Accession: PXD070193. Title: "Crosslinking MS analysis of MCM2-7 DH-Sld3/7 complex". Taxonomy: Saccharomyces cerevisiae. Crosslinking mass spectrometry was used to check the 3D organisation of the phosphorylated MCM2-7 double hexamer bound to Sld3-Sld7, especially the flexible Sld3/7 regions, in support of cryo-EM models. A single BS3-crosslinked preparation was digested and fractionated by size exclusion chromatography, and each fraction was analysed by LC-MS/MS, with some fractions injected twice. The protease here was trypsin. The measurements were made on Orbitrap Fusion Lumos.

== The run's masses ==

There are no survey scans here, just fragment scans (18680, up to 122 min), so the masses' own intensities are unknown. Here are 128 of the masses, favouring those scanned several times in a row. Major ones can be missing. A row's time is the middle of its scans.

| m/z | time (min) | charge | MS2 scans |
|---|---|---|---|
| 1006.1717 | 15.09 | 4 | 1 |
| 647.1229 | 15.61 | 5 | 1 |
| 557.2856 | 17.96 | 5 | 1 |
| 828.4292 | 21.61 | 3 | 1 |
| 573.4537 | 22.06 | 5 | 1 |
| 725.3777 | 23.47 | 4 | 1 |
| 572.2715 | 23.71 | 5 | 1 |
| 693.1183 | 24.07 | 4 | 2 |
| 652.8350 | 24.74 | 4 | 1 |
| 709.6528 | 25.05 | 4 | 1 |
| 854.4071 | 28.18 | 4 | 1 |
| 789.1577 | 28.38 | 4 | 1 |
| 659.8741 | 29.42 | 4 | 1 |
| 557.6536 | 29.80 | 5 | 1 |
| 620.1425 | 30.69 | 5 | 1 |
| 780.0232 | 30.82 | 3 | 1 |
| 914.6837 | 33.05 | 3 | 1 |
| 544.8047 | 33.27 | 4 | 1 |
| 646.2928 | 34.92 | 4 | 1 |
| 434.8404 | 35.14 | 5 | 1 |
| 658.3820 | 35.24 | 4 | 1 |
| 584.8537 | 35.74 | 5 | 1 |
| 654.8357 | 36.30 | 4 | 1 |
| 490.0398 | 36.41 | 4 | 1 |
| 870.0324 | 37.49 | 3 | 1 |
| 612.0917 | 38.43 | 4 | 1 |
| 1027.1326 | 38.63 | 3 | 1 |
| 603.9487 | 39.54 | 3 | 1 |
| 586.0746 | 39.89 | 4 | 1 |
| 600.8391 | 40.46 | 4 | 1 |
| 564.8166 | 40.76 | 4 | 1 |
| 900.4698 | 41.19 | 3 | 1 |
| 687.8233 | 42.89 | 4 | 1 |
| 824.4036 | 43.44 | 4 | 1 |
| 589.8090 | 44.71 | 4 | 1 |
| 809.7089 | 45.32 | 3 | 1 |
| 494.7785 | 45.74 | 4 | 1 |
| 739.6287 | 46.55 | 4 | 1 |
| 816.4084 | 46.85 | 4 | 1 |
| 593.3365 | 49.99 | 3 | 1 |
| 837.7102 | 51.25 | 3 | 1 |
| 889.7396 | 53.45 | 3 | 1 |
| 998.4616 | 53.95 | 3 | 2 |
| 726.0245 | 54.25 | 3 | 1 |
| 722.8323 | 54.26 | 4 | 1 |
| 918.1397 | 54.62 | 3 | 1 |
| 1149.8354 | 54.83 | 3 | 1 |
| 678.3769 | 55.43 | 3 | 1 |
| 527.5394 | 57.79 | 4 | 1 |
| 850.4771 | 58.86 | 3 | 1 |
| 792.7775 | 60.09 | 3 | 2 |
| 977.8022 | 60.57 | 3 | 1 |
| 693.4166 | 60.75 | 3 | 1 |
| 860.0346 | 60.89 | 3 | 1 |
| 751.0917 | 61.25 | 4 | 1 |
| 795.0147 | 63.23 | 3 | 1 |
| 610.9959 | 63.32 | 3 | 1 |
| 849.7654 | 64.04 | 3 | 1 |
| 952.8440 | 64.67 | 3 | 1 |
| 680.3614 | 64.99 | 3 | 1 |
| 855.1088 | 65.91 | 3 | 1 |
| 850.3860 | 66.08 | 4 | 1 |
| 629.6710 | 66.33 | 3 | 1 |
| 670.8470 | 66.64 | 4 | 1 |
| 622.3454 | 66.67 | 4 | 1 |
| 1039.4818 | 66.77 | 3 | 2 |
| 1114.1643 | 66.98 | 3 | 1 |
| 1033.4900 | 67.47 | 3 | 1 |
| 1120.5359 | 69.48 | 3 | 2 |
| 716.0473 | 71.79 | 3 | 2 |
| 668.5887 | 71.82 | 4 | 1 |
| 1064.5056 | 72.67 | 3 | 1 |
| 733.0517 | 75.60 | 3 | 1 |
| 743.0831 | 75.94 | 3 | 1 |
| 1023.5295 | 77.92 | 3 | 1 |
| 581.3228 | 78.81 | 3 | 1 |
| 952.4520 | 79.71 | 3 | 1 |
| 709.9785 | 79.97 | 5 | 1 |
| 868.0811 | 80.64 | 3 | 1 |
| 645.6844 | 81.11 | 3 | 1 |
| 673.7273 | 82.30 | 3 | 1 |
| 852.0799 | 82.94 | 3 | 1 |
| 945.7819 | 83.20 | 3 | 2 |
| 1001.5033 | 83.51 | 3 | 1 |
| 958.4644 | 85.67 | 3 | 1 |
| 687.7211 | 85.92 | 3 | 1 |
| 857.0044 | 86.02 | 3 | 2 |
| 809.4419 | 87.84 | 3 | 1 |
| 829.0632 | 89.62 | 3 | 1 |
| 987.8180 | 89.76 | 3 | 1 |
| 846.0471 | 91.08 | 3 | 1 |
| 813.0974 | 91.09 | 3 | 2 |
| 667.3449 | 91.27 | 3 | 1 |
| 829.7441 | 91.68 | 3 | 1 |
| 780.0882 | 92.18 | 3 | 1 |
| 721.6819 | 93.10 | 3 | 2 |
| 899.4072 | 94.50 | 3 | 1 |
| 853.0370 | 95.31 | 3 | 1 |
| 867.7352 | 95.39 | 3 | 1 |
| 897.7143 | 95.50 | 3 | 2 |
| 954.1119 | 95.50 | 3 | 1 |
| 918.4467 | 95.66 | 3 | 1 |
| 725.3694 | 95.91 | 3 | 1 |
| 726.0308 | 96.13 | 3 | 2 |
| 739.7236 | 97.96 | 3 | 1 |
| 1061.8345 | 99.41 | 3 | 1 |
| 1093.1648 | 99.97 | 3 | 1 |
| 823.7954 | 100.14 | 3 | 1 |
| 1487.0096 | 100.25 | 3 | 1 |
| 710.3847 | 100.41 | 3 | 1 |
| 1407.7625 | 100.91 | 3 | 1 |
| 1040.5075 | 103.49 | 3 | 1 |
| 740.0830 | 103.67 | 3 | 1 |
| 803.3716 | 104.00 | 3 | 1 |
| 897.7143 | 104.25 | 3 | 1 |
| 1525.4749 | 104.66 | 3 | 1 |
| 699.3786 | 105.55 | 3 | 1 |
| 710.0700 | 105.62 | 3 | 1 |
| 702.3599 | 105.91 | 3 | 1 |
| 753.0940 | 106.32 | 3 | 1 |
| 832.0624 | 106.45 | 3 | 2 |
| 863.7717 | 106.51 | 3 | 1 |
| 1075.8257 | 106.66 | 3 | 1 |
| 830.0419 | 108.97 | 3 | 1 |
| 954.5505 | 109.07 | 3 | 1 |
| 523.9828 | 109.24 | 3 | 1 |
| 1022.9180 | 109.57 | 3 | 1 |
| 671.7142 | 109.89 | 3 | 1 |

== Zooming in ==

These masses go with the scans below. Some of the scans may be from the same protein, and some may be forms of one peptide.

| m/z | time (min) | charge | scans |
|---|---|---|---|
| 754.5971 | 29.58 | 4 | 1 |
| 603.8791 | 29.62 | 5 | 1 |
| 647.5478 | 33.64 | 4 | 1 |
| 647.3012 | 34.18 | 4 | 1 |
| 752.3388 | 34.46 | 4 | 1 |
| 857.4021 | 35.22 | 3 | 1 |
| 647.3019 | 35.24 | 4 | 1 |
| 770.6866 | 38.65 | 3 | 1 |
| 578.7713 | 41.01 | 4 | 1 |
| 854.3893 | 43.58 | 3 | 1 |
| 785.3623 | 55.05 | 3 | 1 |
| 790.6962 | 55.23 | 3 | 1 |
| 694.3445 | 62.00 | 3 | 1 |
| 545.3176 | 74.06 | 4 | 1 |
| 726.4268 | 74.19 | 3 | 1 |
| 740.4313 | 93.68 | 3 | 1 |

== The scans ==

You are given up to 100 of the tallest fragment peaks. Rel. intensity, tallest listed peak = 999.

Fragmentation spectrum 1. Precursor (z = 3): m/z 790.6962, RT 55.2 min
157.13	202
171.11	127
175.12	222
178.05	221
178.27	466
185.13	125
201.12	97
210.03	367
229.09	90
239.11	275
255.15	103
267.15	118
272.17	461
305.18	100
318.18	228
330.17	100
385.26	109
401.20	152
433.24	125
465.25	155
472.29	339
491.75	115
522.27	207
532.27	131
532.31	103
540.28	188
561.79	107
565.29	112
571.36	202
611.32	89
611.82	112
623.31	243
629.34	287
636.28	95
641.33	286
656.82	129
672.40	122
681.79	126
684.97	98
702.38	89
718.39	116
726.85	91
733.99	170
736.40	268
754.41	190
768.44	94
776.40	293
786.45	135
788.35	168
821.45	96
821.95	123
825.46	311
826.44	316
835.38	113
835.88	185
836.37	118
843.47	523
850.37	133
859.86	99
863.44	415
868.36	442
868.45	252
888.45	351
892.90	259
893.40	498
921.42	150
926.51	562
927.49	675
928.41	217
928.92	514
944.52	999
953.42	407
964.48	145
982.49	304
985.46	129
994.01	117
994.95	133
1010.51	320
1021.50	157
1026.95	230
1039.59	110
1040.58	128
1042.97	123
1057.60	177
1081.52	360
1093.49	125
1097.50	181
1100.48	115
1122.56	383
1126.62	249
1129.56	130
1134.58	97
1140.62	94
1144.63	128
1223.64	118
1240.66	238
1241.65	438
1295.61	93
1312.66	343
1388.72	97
Peak labels:
y1+ +R	175.12
y4+ +EID	532.27
y6+ +AV	702.38
y11++	681.79
y13++ +NV	788.35
y14++ +C(cam)	868.36
y15++ +K(ac)	953.42
y16++ +F	1026.95
y16+++	684.97
y17++ +F	1100.48
y17+++	733.99
b2+ +VA	171.11
b3+ +F	318.18
b4+ +F	465.25
y14-CH4SO++	836.37
y14-NH3++	859.86
y15-CH4SO++	921.42
y16-CH4SO++	994.95
Top hit: VAFFK(ac)C(cam)NVC(cam)DHTM(ox)AVEIDR
Certainty: uncertain
Source protein: DNA replication licensing factor MCM4 (MCM4, P30665), if the peptide is right

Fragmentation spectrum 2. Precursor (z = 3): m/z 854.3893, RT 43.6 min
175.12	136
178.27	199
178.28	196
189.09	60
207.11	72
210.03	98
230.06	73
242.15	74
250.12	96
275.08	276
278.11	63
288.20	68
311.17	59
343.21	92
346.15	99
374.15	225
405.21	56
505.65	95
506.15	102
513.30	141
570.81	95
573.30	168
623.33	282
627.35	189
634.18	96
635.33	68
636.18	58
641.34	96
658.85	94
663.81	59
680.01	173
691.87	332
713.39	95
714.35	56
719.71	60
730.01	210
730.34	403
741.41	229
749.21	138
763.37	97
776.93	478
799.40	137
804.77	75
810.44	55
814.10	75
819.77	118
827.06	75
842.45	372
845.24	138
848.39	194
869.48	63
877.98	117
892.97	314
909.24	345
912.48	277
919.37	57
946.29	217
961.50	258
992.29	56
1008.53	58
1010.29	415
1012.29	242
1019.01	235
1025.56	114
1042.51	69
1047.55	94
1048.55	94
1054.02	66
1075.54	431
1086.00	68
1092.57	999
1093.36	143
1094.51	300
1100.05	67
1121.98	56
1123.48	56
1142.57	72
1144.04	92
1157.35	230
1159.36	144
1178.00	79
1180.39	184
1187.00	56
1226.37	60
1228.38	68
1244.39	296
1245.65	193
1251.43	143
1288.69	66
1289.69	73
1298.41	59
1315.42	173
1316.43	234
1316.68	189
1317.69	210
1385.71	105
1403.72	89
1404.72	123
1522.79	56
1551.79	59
Peak labels:
y1+ +R	175.12
y3+ +PA	343.21
y6+ +IQE	713.39
y8+ +GV	869.48
y9++ +R	513.30
y10++ +D	570.81
y11++ +I	627.35
y12++ +E	691.87
y13++ +V	741.41
y14++ +A	776.93
y15++ +M	842.45
y16++ +T	892.97
y17++ +H	961.50
y18++ +D	1019.01
y19++ +C(triox)	1094.51
y19+++	730.01
y20++ +V	1144.04
b2+ +C(cam)N	275.08
b3+ +V	374.15
y19-NH3++	1086.00
b8-NH3+	992.29
a3+	346.15
prec-H2O+++	848.39
y19+++ 13C	730.34
Top hit: C(cam)NVC(triox)DHTMAVEIDRGVIQEPAR
Certainty: probable
Source protein: DNA replication licensing factor MCM4 (MCM4, P30665)

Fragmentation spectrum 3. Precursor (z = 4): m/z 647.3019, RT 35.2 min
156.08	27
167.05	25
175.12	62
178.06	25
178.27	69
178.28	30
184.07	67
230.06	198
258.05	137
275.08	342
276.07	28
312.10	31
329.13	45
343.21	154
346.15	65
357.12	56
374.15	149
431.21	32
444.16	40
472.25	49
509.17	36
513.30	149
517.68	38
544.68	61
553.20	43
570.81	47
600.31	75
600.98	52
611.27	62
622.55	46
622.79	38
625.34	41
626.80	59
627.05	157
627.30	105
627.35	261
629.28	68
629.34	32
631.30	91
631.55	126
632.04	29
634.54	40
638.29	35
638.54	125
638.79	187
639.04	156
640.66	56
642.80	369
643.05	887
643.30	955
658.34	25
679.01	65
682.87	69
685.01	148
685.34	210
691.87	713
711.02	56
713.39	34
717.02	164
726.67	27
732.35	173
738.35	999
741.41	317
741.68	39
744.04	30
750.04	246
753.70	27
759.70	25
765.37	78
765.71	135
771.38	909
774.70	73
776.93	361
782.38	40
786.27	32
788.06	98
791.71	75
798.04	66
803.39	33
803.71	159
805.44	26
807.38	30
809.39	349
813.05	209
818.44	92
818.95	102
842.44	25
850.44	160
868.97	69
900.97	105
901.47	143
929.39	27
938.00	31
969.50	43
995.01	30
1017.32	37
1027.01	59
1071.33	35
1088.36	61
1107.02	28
Compared with scan 2, this peptide measures about 25.03 Da heavier. Recurring here: that scan's y3+, y6+, y9++, y10++, y11++, y12++, y13++ and y14++. Shifted by that mass, divided by the ion's charge: scan 2's y19++ to 1107.02, y19+++ to 738.35.
Peak labels:
y1+ +R	175.12
y3+ +PA	343.21
y4+ +E	472.25
y5+ +Q	600.31
y6+ +I	713.39
y9++ +RGV	513.30
y10++ +D	570.81
y11++ +I	627.35
y12++ +E	691.87
y13++ +V	741.41
y14++ +A	776.93
y15++ +M(ox)	850.44
y16++ +T	900.97
y16+++	600.98
y17++ +H	969.50
y18++ +D	1027.01
y18+++	685.01
y19++ +C(cam)	1107.02
y19+++	738.35
y20+++ +V	771.38
y21+++ +N	809.39
b2+ +C(cam)N	275.08
b3+ +V	374.15
b6+ +C(cam)DH	786.27
b7++ +T	444.16
b8++ +M(ox)	517.68
b9++ +A	553.20
y12-H2O++	682.87
y15-CH4SO++	818.44
y16-CH4SO++	868.97
y18-CH4SO++	995.01
b2-NH3+	258.05
b3-NH3+	357.12
b8-NH3+	1017.32
b8-NH3++	509.17
b9-NH3+	1088.36
b9-NH3++	544.68
a3+	346.15
prec-CH4SO++++	631.30
prec-H2O++++	642.80
prec-NH3++++	643.05
internal C(cam)D	276.07
prec-CH4SO++++ 13C	631.55
prec-NH3++++ 13C	643.30
y18+++ 13C	685.34
y15-CH4SO++ 13C	818.95
y16++ 13C	901.47
Top hit: C(cam)NVC(cam)DHTM(ox)AVEIDRGVIQEPAR
Certainty: secure
Source protein: DNA replication licensing factor MCM4 (MCM4, P30665)

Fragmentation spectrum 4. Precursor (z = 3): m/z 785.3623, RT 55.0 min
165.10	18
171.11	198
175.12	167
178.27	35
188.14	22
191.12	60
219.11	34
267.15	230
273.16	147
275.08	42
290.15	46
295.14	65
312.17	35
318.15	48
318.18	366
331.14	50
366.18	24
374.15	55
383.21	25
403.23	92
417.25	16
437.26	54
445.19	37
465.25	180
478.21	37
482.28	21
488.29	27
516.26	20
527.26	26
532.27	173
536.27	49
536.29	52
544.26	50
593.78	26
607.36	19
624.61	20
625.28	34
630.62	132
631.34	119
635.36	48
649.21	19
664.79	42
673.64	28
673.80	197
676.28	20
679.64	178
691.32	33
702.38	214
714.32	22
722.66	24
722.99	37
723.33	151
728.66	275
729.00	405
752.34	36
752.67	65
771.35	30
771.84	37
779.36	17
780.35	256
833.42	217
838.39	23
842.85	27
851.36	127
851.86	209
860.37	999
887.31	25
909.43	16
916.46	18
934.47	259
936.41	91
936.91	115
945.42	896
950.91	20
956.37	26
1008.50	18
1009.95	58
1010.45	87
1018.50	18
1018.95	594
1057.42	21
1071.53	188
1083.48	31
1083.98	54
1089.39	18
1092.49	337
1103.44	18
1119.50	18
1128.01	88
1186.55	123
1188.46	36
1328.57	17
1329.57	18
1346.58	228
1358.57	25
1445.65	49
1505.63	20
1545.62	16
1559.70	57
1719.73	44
Peak labels:
y1+ +R	175.12
y2+ +D	290.15
y3+ +I	403.23
y4+ +E	532.27
y5+ +V	631.34
y6+ +A	702.38
y7+ +M	833.42
y8+ +T	934.47
y9+ +H	1071.53
y9++	536.27
y10+ +D	1186.55
y10++	593.78
y11+ +C(cam)	1346.58
y11++	673.80
y12+ +V	1445.65
y12++	723.33
y13+ +N	1559.70
y13++	780.35
y14+ +C(cam)	1719.73
y14++	860.37
y15++ +K(ac)	945.42
y16++ +F	1018.95
y16+++	679.64
y17++ +F	1092.49
y17+++	728.66
y18++ +A	1128.01
y18+++	752.34
b2+ +VA	171.11
b3+ +F	318.18
b4+ +F	465.25
b5+ +K(ac)	635.36
b7+ +C(cam)N	909.43
b8+ +V	1008.50
y8-H2O+	916.46
y9-H2O++	527.26
y11-H2O+	1328.57
y11-NH3+	1329.57
y11-H2O++	664.79
y12-H2O++	714.32
y13-H2O++	771.35
y13-NH3++	771.84
y14-H2O++	851.36
y14-NH3++	851.86
y15-H2O++	936.41
y15-NH3++	936.91
y16-H2O++	1009.95
y16-NH3++	1010.45
y17-H2O++	1083.48
y17-NH3++	1083.98
y18-NH3++	1119.50
a4+	437.26
a5+	607.36
prec-H2O+++	779.36
internal AF-CO	191.12
internal AF	219.11
internal FF-CO	267.15
internal C(cam)N	275.08
internal FF	295.14
internal K(ac)C(cam)	331.14
internal AFF	366.18
internal C(cam)NV	374.15
internal K(ac)C(cam)N	445.19
internal FK(ac)C(cam)	478.21
internal AFFK(ac)	536.29
internal K(ac)C(cam)NV	544.26
internal FFK(ac)C(cam)	625.28
y17+++ 13C	729.00
y18+++ 13C	752.67
Top hit: VAFFK(ac)C(cam)NVC(cam)DHTMAVEIDR
Certainty: probable
Source protein: DNA replication licensing factor MCM4 (MCM4, P30665)

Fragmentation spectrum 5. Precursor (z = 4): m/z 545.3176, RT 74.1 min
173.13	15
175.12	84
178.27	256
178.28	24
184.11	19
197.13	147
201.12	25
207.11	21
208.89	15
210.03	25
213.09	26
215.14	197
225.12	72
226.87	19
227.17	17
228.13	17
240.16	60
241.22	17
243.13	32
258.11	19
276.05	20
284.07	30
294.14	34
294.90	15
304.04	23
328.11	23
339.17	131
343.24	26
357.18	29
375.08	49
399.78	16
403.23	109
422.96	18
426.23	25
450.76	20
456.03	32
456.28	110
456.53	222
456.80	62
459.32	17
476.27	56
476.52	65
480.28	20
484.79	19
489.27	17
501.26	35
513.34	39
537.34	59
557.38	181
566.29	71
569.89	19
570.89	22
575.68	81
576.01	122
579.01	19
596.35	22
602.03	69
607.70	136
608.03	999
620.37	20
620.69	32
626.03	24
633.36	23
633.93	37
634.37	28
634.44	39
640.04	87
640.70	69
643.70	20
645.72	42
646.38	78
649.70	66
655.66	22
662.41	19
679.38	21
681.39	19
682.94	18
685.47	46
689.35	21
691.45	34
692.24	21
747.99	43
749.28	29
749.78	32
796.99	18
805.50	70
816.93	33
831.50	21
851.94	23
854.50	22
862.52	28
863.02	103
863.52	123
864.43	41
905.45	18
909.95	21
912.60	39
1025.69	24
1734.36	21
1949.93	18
Peak labels:
y1+ +R	175.12
y5+	557.38
y6+ +K	685.47
y6++	343.24
y7++ +L	399.78
y8+ +N	912.60
y8++	456.80
y9+ +I	1025.69
y9++	513.34
y10++ +L	569.89
y11++ +K	633.93
y11+++	422.96
y12++ +D	691.45
y13++ +I	747.99
y14++ +D	805.50
y14+++	537.34
y15++ +N(deam)	863.02
y15+++	575.68
y16+++ +P	608.03
y16++++	456.28
y17++++ +N	484.79
b2+ +EL	243.13
b3+ +N	357.18
y12-NH3++	682.94
y14-NH3++	796.99
y15-NH3++	854.50
b2-H2O+	225.12
b3-H2O+	339.17
a2+	215.14
internal PN(deam)	213.09
internal LI	227.17
internal LN	228.13
internal PN(deam)D	328.11
y16++++ 13C	456.53
y15+++ 13C	576.01
y11++ 13C	634.44
y15++ 13C	863.52
Top hit: ELNPN(deam)DIDKLINLKGLVLR
Certainty: probable
Source protein: DNA replication licensing factor MCM4 (MCM4, P30665)

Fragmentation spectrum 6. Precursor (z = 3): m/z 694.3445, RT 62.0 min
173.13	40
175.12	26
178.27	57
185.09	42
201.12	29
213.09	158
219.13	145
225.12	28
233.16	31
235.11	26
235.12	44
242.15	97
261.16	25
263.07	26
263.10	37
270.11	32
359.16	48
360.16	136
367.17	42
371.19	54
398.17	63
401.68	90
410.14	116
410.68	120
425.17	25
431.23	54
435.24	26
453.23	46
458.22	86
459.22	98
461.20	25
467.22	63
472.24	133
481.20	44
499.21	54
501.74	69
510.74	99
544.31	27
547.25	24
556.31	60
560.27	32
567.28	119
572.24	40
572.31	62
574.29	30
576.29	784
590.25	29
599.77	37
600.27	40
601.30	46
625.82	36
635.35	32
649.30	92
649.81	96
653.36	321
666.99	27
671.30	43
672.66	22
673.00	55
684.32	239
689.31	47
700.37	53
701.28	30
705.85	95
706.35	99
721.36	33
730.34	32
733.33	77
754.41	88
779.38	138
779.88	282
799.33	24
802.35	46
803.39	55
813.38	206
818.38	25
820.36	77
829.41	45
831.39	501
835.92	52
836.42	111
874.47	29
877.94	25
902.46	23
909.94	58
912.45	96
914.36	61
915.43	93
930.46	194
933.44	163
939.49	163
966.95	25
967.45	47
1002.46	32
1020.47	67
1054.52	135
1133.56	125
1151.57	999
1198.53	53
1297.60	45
Peak labels:
y2+ +SL	219.13
y5+ +HSI	556.31
y6+ +P	653.36
y7+ +T	754.41
y9+ +GQ	939.49
y10+ +D	1054.52
y11+ +P	1151.57
y11++	576.29
y12++ +V	625.82
b2+ +LQ	242.15
b3+ +E	371.19
b4+ +T	472.24
b6+ +PD	684.32
b7+ +F	831.39
b8+ +V	930.46
y2-H2O+	201.12
y6-H2O+	635.35
y11-H2O+	1133.56
y11-H2O++	567.28
b2-NH3+	225.12
b7-H2O+	813.38
b8-H2O+	912.45
b18-NH3++	966.95
a7+	803.39
a8+	902.46
internal PD-CO	185.09
internal PD	213.09
internal DF-CO	235.11
internal PH	235.12
internal DF	263.10
internal PDG	270.11
internal QET	359.16
internal PDF	360.16
internal PDGQ	398.17
internal PHSI	435.24
internal PDFV	459.22
internal TPDF	461.20
internal PDGQT	499.21
internal PDFVPD	671.30
b18-NH3++ 13C	967.45
Top hit: LQETPDFVPDGQTPHSISL
Certainty: secure
Source protein: DNA replication licensing factor MCM4 (MCM4, P30665)

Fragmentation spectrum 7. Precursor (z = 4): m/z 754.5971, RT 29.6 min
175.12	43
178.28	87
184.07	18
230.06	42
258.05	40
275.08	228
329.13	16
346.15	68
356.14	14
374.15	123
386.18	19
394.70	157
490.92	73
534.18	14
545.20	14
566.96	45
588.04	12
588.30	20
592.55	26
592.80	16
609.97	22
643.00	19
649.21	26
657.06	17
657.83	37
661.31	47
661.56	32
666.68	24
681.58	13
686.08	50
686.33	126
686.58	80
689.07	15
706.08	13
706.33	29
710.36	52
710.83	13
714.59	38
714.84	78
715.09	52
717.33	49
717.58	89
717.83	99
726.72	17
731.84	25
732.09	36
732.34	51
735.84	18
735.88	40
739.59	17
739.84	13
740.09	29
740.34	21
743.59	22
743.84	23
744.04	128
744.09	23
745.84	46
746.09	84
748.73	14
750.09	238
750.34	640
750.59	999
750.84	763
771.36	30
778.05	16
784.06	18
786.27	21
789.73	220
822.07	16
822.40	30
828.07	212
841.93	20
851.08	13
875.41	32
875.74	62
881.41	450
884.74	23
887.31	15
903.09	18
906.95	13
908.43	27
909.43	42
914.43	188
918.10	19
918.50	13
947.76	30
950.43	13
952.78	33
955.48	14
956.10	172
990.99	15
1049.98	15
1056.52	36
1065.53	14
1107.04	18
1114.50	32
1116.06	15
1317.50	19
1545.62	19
Relative to scan 3, the neutral mass is about 429.18 Da heavier. The peaks in common include that scan's b2+, b3+, b6+ and y1+. Shifted by that mass, divided by the ion's charge: scan 3's y16+++ to 744.04 (y19+++ here), y18+++ to 828.07 (y21+++ here), y19+++ to 881.41 (y22+++ here), y20+++ to 914.43 (y23+++ here).
Peak labels:
y1+ +R	175.12
y6++	394.70
y11++	657.83
y12++ +R	735.88
y12+++	490.92
y14+++ +ID	566.96
y15+++ +E	609.97
y16+++ +V	643.00
y17+++ +A	666.68
y18+++ +M	710.36
y19+++ +T	744.04
y20+++ +H	789.73
y21+++ +D	828.07
y22+++ +C(cam)	881.41
y22++++	661.31
y23+++ +V	914.43
y23++++	686.08
y24++++ +N	714.59
b2+ +C(cam)N	275.08
b3+ +V	374.15
b4+ +C(cam)	534.18
b5+ +D	649.21
b6+ +H	786.27
b7+ +T	887.31
b9++ +MA	545.20
b11+ +VE	1317.50
b13+ +ID	1545.62
b18++	1049.98
b19++ +E	1114.50
b24+++	947.76
y6-NH3+	771.36
y6-NH3++	386.18
y16-NH3++	955.48
y17-NH3++	990.99
y18-NH3++	1056.52
y19-NH3++	1107.04
b2-NH3+	258.05
b3-H2O+	356.14
a3+	346.15
prec-H2O++++	750.09
prec-NH3++++	750.34
y22++++ 13C	661.56
y23++++ 13C	686.33
y23++++ 13C2	686.58
y24++++ 13C	714.84
y24++++ 13C2	715.09
prec-NH3++++ 13C	750.59
prec-NH3++++ 13C2	750.84
Top hit: C(cam)NVC(cam)DHTMAVEIDRGVIQEPARC(cam)ER
Certainty: secure
Source protein: DNA replication licensing factor MCM4 (MCM4, P30665)

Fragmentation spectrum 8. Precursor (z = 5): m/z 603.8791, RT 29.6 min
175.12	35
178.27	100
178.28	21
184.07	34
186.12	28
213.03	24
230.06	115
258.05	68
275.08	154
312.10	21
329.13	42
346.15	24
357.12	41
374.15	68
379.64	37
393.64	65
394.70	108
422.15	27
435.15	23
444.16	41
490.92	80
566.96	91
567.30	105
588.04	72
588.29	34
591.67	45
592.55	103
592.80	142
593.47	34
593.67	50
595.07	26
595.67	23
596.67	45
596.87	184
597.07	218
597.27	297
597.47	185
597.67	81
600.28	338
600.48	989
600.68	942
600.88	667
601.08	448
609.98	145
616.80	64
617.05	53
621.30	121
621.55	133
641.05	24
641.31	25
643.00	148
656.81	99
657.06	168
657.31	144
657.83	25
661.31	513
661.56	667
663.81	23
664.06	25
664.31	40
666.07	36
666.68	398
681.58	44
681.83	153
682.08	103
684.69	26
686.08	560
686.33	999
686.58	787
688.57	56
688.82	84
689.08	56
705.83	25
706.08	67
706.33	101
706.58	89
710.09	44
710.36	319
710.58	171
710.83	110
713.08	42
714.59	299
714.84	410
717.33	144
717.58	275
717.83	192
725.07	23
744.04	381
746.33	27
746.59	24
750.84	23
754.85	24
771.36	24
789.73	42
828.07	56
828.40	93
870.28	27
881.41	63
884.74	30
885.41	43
The same neutral mass as scan 7, in a different charge state and at about the same time. The peaks in common include that scan's y15+++, y16+++, y17+++, y18+++, y19+++, y20+++, y21+++ and y22+++.
Peak labels:
y1+ +R	175.12
y6++	394.70
y11++	657.83
y12+++ +R	490.92
y14+++ +ID	566.96
y15+++ +E	609.98
y16+++ +V	643.00
y17+++ +A	666.68
y18+++ +M	710.36
y19+++ +T	744.04
y20+++ +H	789.73
y21+++ +D	828.07
y22+++ +C(cam)	881.41
b2+ +C(cam)N	275.08
b3+ +V	374.15
b6++ +C(cam)DH	393.64
b7++ +T	444.16
y6-NH3+	771.36
b2-NH3+	258.05
b3-NH3+	357.12
b7-NH3+	870.28
b7-H2O++	435.15
a3+	346.15
prec-H2O^5	600.28
prec-NH3^5	600.48
y14+++ 13C	567.30
prec-NH3^5 13C	600.68
prec-NH3^5 13C2	600.88
prec-NH3^5 13C3	601.08
y21+++ 13C	828.40
Top hit: C(cam)NVC(cam)DHTMAVEIDRGVIQEPARC(cam)ER
Certainty: secure
Source protein: DNA replication licensing factor MCM4 (MCM4, P30665)

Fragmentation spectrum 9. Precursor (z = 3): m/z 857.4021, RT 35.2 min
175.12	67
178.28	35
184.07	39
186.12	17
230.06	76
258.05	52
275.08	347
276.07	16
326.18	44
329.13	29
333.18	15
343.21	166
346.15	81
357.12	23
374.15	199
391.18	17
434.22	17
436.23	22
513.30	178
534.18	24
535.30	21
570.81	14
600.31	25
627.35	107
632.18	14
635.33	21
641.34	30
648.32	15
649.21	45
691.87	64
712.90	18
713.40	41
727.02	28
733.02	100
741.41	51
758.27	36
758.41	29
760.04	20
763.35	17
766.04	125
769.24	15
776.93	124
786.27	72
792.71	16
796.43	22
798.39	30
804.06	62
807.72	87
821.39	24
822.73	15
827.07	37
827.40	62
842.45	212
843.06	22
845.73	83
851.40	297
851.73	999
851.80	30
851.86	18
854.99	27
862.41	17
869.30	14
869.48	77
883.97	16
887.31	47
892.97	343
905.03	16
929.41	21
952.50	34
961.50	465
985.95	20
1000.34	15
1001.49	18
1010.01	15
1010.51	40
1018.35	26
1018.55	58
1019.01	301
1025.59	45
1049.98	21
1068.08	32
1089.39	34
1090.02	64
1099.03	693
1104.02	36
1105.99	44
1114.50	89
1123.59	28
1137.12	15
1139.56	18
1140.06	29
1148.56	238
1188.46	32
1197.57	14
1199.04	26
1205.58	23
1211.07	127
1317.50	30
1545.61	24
Compared with scan 2, this peptide measures about 9.04 Da heavier. Recurring here: that scan's y11++, y12++, y13++, y14++, y15++, y16++, y17++ and y18++. Moved by the same mass, divided by the ion's charge: that scan's y19++ to 1099.03, y19+++ to 733.02, y20++ to 1148.56.
Peak labels:
y1+ +R	175.12
y3+ +PA	343.21
y5+ +QE	600.31
y6+ +I	713.40
y8+ +GV	869.48
y9+ +R	1025.59
y9++	513.30
y10++ +D	570.81
y11++ +I	627.35
y12++ +E	691.87
y13++ +V	741.41
y14++ +A	776.93
y15++ +M	842.45
y16++ +T	892.97
y17++ +H	961.50
y18++ +D	1019.01
y19++ +C(cam)	1099.03
y19+++	733.02
y20++ +V	1148.56
y20+++	766.04
y21++ +N	1205.58
y21+++	804.06
b2+ +C(cam)N	275.08
b3+ +V	374.15
b4+ +C(cam)	534.18
b5+ +D	649.21
b6+ +H	786.27
b7+ +T	887.31
b8+ +M	1018.35
b9+ +A	1089.39
b10+ +V	1188.46
b11+ +E	1317.50
b13+ +ID	1545.61
b16++ +RGV	929.41
b17++ +I	985.95
b18++ +Q	1049.98
b19++ +E	1114.50
y3-NH3+	326.18
y10-NH3+	1123.59
y16-H2O++	883.97
y17-H2O++	952.50
y18-H2O++	1010.01
y18-NH3++	1010.51
y19-H2O++	1090.02
y20-H2O++	1139.56
y20-NH3++	1140.06
b2-NH3+	258.05
b3-NH3+	357.12
b5-NH3+	632.18
b6-NH3+	769.24
b7-H2O+	869.30
b8-H2O+	1000.34
b19-NH3++	1105.99
a3+	346.15
a6+	758.27
prec-H2O+++	851.40
prec-NH3+++	851.73
internal C(cam)D	276.07
Top hit: C(cam)NVC(cam)DHTMAVEIDRGVIQEPAR
Certainty: secure
Source protein: DNA replication licensing factor MCM4 (MCM4, P30665)

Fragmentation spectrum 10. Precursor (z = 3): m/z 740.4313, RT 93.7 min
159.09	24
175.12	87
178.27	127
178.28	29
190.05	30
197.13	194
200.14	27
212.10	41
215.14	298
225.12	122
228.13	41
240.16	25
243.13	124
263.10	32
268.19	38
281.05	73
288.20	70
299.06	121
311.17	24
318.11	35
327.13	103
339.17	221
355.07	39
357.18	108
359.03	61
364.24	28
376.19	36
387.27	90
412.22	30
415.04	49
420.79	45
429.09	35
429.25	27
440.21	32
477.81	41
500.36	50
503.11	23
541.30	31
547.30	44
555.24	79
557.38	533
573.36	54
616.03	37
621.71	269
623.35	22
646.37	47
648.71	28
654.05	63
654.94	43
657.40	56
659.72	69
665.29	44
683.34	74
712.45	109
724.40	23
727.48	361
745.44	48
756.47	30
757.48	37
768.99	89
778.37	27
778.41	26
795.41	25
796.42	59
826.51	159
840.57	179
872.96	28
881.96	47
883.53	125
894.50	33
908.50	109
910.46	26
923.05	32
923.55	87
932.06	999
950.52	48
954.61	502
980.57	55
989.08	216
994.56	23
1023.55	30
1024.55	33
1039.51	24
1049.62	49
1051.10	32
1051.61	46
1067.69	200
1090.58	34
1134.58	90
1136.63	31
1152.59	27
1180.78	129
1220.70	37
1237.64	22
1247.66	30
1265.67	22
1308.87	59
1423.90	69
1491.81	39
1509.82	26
Relative to scan 5, the neutral mass is about 41.03 Da heavier. Recurring here: scan 5's b2+, b3+, y1+ and y5+. Shifted by that mass, divided by the ion's charge: scan 5's y15++ to 883.53, y16+++ to 621.71.
Peak labels:
y1+ +R	175.12
y2+ +L	288.20
y3+ +V	387.27
y4+ +L	500.36
y5+ +G	557.38
y6+ +K(ac)	727.48
y6++	364.24
y7+ +L	840.57
y7++	420.79
y8+ +N	954.61
y8++	477.81
y9+ +I	1067.69
y10+ +L	1180.78
y11+ +K	1308.87
y11++	654.94
y12+ +D	1423.90
y12++	712.45
y13++ +I	768.99
y14++ +D	826.51
y15++ +N	883.53
y16++ +P	932.06
y16+++	621.71
y17++ +N	989.08
y17+++	659.72
b2+ +EL	243.13
b3+ +N	357.18
b9+	1039.51
b10+ +L	1152.59
b11+ +I	1265.67
y16-H2O++	923.05
y16-NH3++	923.55
y17-NH3++	980.57
b2-H2O+	225.12
b3-H2O+	339.17
b6-H2O+	665.29
b7-H2O+	778.37
b10-H2O+	1134.58
b11-H2O+	1247.66
b16-NH3++	908.50
a2+	215.14
internal LN-CO	200.14
internal NP	212.10
internal LN	228.13
internal PND	327.13
internal PNDI	440.21
internal PNDID	555.24
internal PNDIDK	683.34
Top hit: ELNPNDIDKLINLK(ac)GLVLR
Certainty: probable
Source protein: DNA replication licensing factor MCM4 (MCM4, P30665)

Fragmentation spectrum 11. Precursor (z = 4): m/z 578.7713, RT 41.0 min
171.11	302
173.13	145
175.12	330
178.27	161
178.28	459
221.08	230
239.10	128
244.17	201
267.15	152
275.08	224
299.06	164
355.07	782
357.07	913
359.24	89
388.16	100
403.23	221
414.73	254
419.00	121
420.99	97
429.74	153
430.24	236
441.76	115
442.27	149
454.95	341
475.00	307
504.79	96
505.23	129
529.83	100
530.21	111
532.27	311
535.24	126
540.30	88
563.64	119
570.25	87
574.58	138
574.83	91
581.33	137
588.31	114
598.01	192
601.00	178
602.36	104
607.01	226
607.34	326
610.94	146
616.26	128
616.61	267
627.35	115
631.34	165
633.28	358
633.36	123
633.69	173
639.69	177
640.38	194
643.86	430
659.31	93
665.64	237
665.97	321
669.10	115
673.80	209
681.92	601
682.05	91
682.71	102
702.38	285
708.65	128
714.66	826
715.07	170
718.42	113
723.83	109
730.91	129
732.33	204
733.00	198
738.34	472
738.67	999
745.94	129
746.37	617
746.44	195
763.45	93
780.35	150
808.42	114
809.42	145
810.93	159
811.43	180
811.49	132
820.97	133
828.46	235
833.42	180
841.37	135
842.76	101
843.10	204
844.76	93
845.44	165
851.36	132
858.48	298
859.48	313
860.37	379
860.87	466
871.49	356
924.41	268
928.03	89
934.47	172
Against scan 4, the neutral mass is about 42.01 Da lighter. Shared peaks include that scan's y4+, y5+, y6+, y7+, y8+, y11++, y13++ and y14++. Shifted by that mass, divided by the ion's charge: that scan's y15++ to 924.41, y16+++ to 665.64, y17+++ to 714.66, y18+++ to 738.34.
Peak labels:
y1+ +R	175.12
y3+ +ID	403.23
y4+ +E	532.27
y5+ +V	631.34
y6+ +A	702.38
y7+ +M	833.42
y8+ +T	934.47
y11++ +C(cam)DH	673.80
y13++ +NV	780.35
y14++ +C(cam)	860.37
y15++ +K	924.41
y15+++	616.61
y16+++ +F	665.64
y17+++ +F	714.66
y18+++ +A	738.34
b2+ +VA	171.11
b14++	841.37
y14-H2O++	851.36
y16+++ 13C	665.97
y18+++ 13C	738.67
y14++ 13C	860.87
Top hit: VAFFKC(cam)NVC(cam)DHTMAVEIDR
Certainty: secure
Source protein: DNA replication licensing factor MCM4 (MCM4, P30665)

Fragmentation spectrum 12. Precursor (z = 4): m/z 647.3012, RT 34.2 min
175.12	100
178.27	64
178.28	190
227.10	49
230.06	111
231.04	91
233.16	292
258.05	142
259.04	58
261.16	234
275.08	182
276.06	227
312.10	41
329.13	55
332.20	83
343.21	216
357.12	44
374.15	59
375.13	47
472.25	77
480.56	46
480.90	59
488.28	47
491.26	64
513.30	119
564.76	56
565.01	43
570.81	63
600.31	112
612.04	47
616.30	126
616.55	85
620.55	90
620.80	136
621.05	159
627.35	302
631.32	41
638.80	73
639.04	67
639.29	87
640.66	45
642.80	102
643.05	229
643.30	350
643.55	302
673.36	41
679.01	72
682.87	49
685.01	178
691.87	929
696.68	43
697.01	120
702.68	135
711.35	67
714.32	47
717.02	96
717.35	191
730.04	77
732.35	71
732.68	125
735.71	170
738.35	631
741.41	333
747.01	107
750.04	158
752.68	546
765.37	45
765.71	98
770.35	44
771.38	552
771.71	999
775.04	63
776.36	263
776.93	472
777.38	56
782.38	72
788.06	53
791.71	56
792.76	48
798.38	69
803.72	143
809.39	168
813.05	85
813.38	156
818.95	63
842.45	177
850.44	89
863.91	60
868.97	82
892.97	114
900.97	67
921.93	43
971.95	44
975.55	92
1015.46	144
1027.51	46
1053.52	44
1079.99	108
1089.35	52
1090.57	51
The same precursor as scan 3. Recurring here: scan 3's y13++, y14++, y15++, y16++, y18+++, y19+++, y20+++ and y21+++.
Peak labels:
y1+ +R	175.12
y3+ +PA	343.21
y4+ +E	472.25
y5+ +Q	600.31
y9++	513.30
y10++ +D	570.81
y11++ +I	627.35
y12++ +E	691.87
y13++ +V	741.41
y14++ +A	776.93
y15++ +M(ox)	850.44
y16++ +T	900.97
y18+++ +DH	685.01
y19+++ +C(cam)	738.35
y20+++ +V	771.38
y21+++ +N	809.39
b2+ +C(cam)N	275.08
b3+ +V	374.15
y12-H2O++	682.87
y16-CH4SO++	868.97
b2-NH3+	258.05
b3-NH3+	357.12
prec-H2O++++	642.80
prec-NH3++++	643.05
internal VC(cam)D	375.13
prec-NH3++++ 13C	643.30
prec-NH3++++ 13C2	643.55
y20+++ 13C	771.71
Top hit: C(cam)NVC(cam)DHTM(ox)AVEIDRGVIQEPAR
Certainty: secure
Source protein: DNA replication licensing factor MCM4 (MCM4, P30665)

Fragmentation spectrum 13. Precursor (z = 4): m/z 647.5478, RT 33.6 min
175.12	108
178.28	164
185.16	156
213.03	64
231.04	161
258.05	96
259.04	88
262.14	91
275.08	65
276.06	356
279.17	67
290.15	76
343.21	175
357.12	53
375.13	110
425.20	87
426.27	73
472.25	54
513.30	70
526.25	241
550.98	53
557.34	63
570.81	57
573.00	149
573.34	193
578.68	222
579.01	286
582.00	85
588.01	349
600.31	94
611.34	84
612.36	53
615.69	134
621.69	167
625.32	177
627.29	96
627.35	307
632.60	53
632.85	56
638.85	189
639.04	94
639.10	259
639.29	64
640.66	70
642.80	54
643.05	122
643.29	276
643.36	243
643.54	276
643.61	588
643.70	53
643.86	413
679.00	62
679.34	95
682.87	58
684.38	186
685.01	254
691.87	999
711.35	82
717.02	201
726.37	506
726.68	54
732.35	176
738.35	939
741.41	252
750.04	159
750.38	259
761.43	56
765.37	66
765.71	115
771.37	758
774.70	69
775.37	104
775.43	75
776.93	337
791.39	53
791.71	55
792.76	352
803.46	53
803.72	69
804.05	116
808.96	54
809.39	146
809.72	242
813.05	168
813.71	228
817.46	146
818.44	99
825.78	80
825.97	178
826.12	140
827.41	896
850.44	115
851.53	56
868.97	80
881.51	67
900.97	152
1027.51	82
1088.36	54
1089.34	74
Against scan 3, this peptide measures about 0.98 Da heavier. Shared peaks include scan 3's y12++, y13++, y14++, y15++, y16++, y18+++, y19+++ and y20+++. Shifted by that mass, divided by the ion's charge: scan 3's b2+ to 276.06, b3+ to 375.13, y21+++ to 809.72.
Peak labels:
y1+ +R	175.12
y3+ +PA	343.21
y4+ +E	472.25
y5+ +Q	600.31
y9++	513.30
y10++ +D	570.81
y11++ +I	627.35
y12++ +E	691.87
y13++ +V	741.41
y14++ +A	776.93
y15++ +M(ox)	850.44
y16++ +T	900.97
y18+++ +DH	685.01
y19+++ +C(cam)	738.35
y20+++ +V	771.37
y21+++ +N(deam)	809.72
b2+ +C(cam)N(deam)	276.06
b3+ +V	375.13
y12-H2O++	682.87
y15-CH4SO++	818.44
y16-CH4SO++	868.97
b2-H2O+	258.05
b2-NH3+	259.04
b3-H2O+	357.12
b9-H2O+	1088.36
b9-NH3+	1089.34
prec-H2O++++	643.05
prec-NH3++++	643.29
prec-NH3++++ 13C	643.54
Top hit: C(cam)N(deam)VC(cam)DHTM(ox)AVEIDRGVIQEPAR
Certainty: secure
Source protein: DNA replication licensing factor MCM4 (MCM4, P30665)

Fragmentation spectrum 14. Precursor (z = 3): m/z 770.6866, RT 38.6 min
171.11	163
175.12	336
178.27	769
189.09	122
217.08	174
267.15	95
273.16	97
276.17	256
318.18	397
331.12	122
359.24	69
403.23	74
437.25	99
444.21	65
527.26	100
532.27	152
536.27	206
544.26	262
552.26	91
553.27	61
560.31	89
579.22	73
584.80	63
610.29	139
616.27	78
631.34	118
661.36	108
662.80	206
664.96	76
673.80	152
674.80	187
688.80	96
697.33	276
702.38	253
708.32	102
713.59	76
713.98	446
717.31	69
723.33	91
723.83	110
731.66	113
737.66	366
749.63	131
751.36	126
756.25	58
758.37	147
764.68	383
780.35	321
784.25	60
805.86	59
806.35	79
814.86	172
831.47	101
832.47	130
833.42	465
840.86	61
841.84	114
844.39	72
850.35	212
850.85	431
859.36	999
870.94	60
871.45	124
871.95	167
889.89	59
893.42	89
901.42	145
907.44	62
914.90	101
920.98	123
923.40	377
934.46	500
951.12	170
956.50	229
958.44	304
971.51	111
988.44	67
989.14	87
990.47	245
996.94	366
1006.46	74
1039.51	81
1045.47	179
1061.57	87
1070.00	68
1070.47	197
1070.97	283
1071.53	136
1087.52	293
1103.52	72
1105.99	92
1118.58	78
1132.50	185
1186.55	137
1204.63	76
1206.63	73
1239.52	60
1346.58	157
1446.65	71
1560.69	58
Against scan 11, this peptide measures about 2.02 Da lighter. Recurring here: scan 11's b2+, y1+, y3+, y4+, y5+, y6+, y7+ and y8+. Shifted by that mass, divided by the ion's charge: that scan's y14++ to 859.36, y15++ to 923.40, y16+++ to 664.96, y17+++ to 713.98, y18+++ to 737.66.
Peak labels:
y1+ +R	175.12
y3+ +ID	403.23
y4+ +E	532.27
y5+ +V	631.34
y6+ +A	702.38
y7+ +M	833.42
y8+ +T	934.46
y9+ +H(ox)	1087.52
y9++	544.26
y14++	859.36
y15++ +K	923.40
y16++ +F	996.94
y16+++	664.96
y17++ +F	1070.47
y17+++	713.98
y18++ +A	1105.99
y18+++	737.66
b2+ +VA	171.11
b3+ +F	318.18
b11++	688.80
b15++	889.89
y14-H2O++	850.35
y14-NH3++	850.85
y15-NH3++	914.90
prec-H2O+++	764.68
y17++ 13C	1070.97
Top hit: VAFFKC(cam)NVC(cam)D(-h2o)H(ox)TMAVEIDR
Certainty: probable
Source protein: DNA replication licensing factor MCM4 (MCM4, P30665)

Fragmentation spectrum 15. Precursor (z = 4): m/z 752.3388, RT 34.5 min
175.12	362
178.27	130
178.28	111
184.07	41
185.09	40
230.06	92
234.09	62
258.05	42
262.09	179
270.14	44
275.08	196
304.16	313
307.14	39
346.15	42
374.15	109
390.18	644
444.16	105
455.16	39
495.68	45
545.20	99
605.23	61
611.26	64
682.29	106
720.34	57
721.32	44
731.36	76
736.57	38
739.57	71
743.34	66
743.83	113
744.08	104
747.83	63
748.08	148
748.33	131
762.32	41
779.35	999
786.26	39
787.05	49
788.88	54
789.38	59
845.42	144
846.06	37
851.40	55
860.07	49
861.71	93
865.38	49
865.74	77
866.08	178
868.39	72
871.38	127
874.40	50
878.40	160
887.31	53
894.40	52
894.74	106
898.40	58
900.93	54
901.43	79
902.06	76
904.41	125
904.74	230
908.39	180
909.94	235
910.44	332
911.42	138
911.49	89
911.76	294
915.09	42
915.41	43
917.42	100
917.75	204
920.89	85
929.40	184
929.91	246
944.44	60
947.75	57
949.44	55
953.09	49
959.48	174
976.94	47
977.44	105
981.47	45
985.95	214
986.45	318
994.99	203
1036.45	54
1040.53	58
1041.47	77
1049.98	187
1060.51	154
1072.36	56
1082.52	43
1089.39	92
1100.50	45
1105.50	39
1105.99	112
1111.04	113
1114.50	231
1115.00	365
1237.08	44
Relative to scan 8, the neutral mass is about 9.03 Da lighter. Recurring here: scan 8's b2+, b3+, b7++ and y1+. Moved by the same mass, divided by the ion's charge: scan 8's y6++ to 390.18, y22+++ to 878.40.
Peak labels:
y1+ +R	175.12
y2+ +E	304.16
y3+ +C(triox)	455.16
y4+ +R	611.26
y5+ +A	682.29
y6+ +P	779.35
y6++	390.18
y7+ +E	908.39
y8+ +Q	1036.45
y8+++	346.15
y12++	731.36
y13++ +D	788.88
y14++ +I	845.42
y15++ +E	909.94
y16++ +V	959.48
y17++ +A	994.99
y18++ +M	1060.51
y19++ +T	1111.04
y21++ +DH	1237.08
y22+++ +C(cam)	878.40
y23+++ +V	911.42
y24+++ +N	949.44
b2+ +C(cam)N	275.08
b3+ +V	374.15
b6+ +C(cam)DH	786.26
b7+ +T	887.31
b7++	444.16
b9+ +MA	1089.39
b9++	545.20
b16++	929.40
b17++ +I	985.95
b18++ +Q	1049.98
b19++ +E	1114.50
b19+++	743.34
b22+++ +PAR	851.40
y6-NH3+	762.32
y15-H2O++	900.93
y15-NH3++	901.43
b2-NH3+	258.05
b9-NH3+	1072.36
b16-NH3++	920.89
b17-H2O++	976.94
b17-NH3++	977.44
b18-NH3++	1041.47
b19-H2O++	1105.50
b19-NH3++	1105.99
prec-H2O++++	747.83
prec-NH3++++	748.08
internal PARC(triox)E	605.23
prec-NH3++++ 13C	748.33
y13++ 13C	789.38
y15++ 13C	910.44
y23+++ 13C	911.76
b16++ 13C	929.91
b17++ 13C	986.45
b19++ 13C	1115.00
Top hit: C(cam)NVC(cam)DHTMAVEIDRGVIQEPARC(triox)ER
Certainty: probable
Source protein: DNA replication licensing factor MCM4 (MCM4, P30665)

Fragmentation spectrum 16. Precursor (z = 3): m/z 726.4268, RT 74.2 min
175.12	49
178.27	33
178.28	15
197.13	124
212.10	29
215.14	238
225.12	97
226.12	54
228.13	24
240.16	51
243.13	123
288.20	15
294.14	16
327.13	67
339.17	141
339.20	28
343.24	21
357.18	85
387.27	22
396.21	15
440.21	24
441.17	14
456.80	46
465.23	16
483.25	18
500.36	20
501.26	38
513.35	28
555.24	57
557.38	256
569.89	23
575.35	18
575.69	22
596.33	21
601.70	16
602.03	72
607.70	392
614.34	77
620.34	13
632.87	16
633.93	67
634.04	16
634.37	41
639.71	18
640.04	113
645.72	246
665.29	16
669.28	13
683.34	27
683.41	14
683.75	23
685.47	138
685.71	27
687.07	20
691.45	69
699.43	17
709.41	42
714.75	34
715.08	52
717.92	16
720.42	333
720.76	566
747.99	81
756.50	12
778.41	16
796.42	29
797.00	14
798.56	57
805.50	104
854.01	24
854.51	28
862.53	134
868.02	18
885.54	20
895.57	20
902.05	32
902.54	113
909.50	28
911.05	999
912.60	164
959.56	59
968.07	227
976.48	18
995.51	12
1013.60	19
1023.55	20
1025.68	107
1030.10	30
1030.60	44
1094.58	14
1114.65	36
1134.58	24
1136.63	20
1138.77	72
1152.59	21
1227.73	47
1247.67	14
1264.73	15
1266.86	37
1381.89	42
Relative to scan 5, the neutral mass is about 0.98 Da lighter. The peaks in common include scan 5's y8++, y9+, y9++, y10++, y11++, y12++, y13++ and y14++. Shifted by that mass, divided by the ion's charge: scan 5's y15++ to 862.53, y16+++ to 607.70.
Peak labels:
y1+ +R	175.12
y2+ +L	288.20
y3+ +V	387.27
y4+ +L	500.36
y5+ +G	557.38
y6+ +K	685.47
y6++	343.24
y7+ +L	798.56
y8+ +N	912.60
y8++	456.80
y9+ +I	1025.68
y9++	513.35
y10+ +L	1138.77
y10++	569.89
y11+ +K	1266.86
y11++	633.93
y12+ +D	1381.89
y12++	691.45
y13++ +I	747.99
y14++ +D	805.50
y15++ +N	862.53
y16++ +P	911.05
y16+++	607.70
y17++ +N	968.07
y17+++	645.72
y18+++ +L	683.41
b2+ +EL	243.13
b3+ +N	357.18
b10+	1152.59
y8-NH3+	895.57
y14-NH3++	797.00
y15-NH3++	854.01
y16-H2O++	902.05
y16-NH3++	902.54
y17-NH3++	959.56
b2-H2O+	225.12
b3-H2O+	339.17
b6-H2O+	665.29
b10-H2O+	1134.58
b11-H2O+	1247.67
a2+	215.14
prec-H2O+++	720.42
prec-NH3+++	720.76
internal NP	212.10
internal LN	228.13
internal PND	327.13
internal PNDI	440.21
internal NPND	441.17
internal PNDID	555.24
internal PNDIDK	683.34
y18+++ 13C	683.75
y15-NH3++ 13C	854.51
Top hit: ELNPNDIDKLINLKGLVLR
Certainty: secure
Source protein: DNA replication licensing factor MCM4 (MCM4, P30665)

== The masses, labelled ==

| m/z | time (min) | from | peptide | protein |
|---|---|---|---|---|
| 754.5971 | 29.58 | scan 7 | C(cam)NVC(cam)DHTMAVEIDRGVIQEPARC(cam)ER | MCM4 |
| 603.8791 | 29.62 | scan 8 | C(cam)NVC(cam)DHTMAVEIDRGVIQEPARC(cam)ER | MCM4 |
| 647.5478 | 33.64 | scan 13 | C(cam)N(deam)VC(cam)DHTM(ox)AVEIDRGVIQEPAR | MCM4 |
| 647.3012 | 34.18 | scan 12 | C(cam)NVC(cam)DHTM(ox)AVEIDRGVIQEPAR | MCM4 |
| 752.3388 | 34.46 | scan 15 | C(cam)NVC(cam)DHTMAVEIDRGVIQEPARC(triox)ER | MCM4 |
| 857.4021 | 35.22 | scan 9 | C(cam)NVC(cam)DHTMAVEIDRGVIQEPAR | MCM4 |
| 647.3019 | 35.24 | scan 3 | C(cam)NVC(cam)DHTM(ox)AVEIDRGVIQEPAR | MCM4 |
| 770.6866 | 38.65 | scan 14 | VAFFKC(cam)NVC(cam)D(-h2o)H(ox)TMAVEIDR | MCM4 |
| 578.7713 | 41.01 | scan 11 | VAFFKC(cam)NVC(cam)DHTMAVEIDR | MCM4 |
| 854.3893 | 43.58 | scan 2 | C(cam)NVC(triox)DHTMAVEIDRGVIQEPAR | MCM4 |
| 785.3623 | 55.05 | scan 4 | VAFFK(ac)C(cam)NVC(cam)DHTMAVEIDR | MCM4 |
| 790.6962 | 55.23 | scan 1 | VAFFK(ac)C(cam)NVC(cam)DHTM(ox)AVEIDR (only a guess) | MCM4, if the peptide is right |
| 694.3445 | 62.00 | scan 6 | LQETPDFVPDGQTPHSISL | MCM4 |
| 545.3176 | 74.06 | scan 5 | ELNPN(deam)DIDKLINLKGLVLR | MCM4 |
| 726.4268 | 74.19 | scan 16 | ELNPNDIDKLINLKGLVLR | MCM4 |
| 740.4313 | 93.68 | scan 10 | ELNPNDIDKLINLK(ac)GLVLR | MCM4 |

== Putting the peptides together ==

- Scans 2, 3, 4, 5, 6, 7, 8, 9, 10, 11, 12, 13, 14, 15 and 16: 5 peptides of DNA replication licensing factor MCM4 (MCM4, P30665). These scans cover residues 316-334, 344-373 and 399-417 of its 933 residues. Scan 1 may belong here too.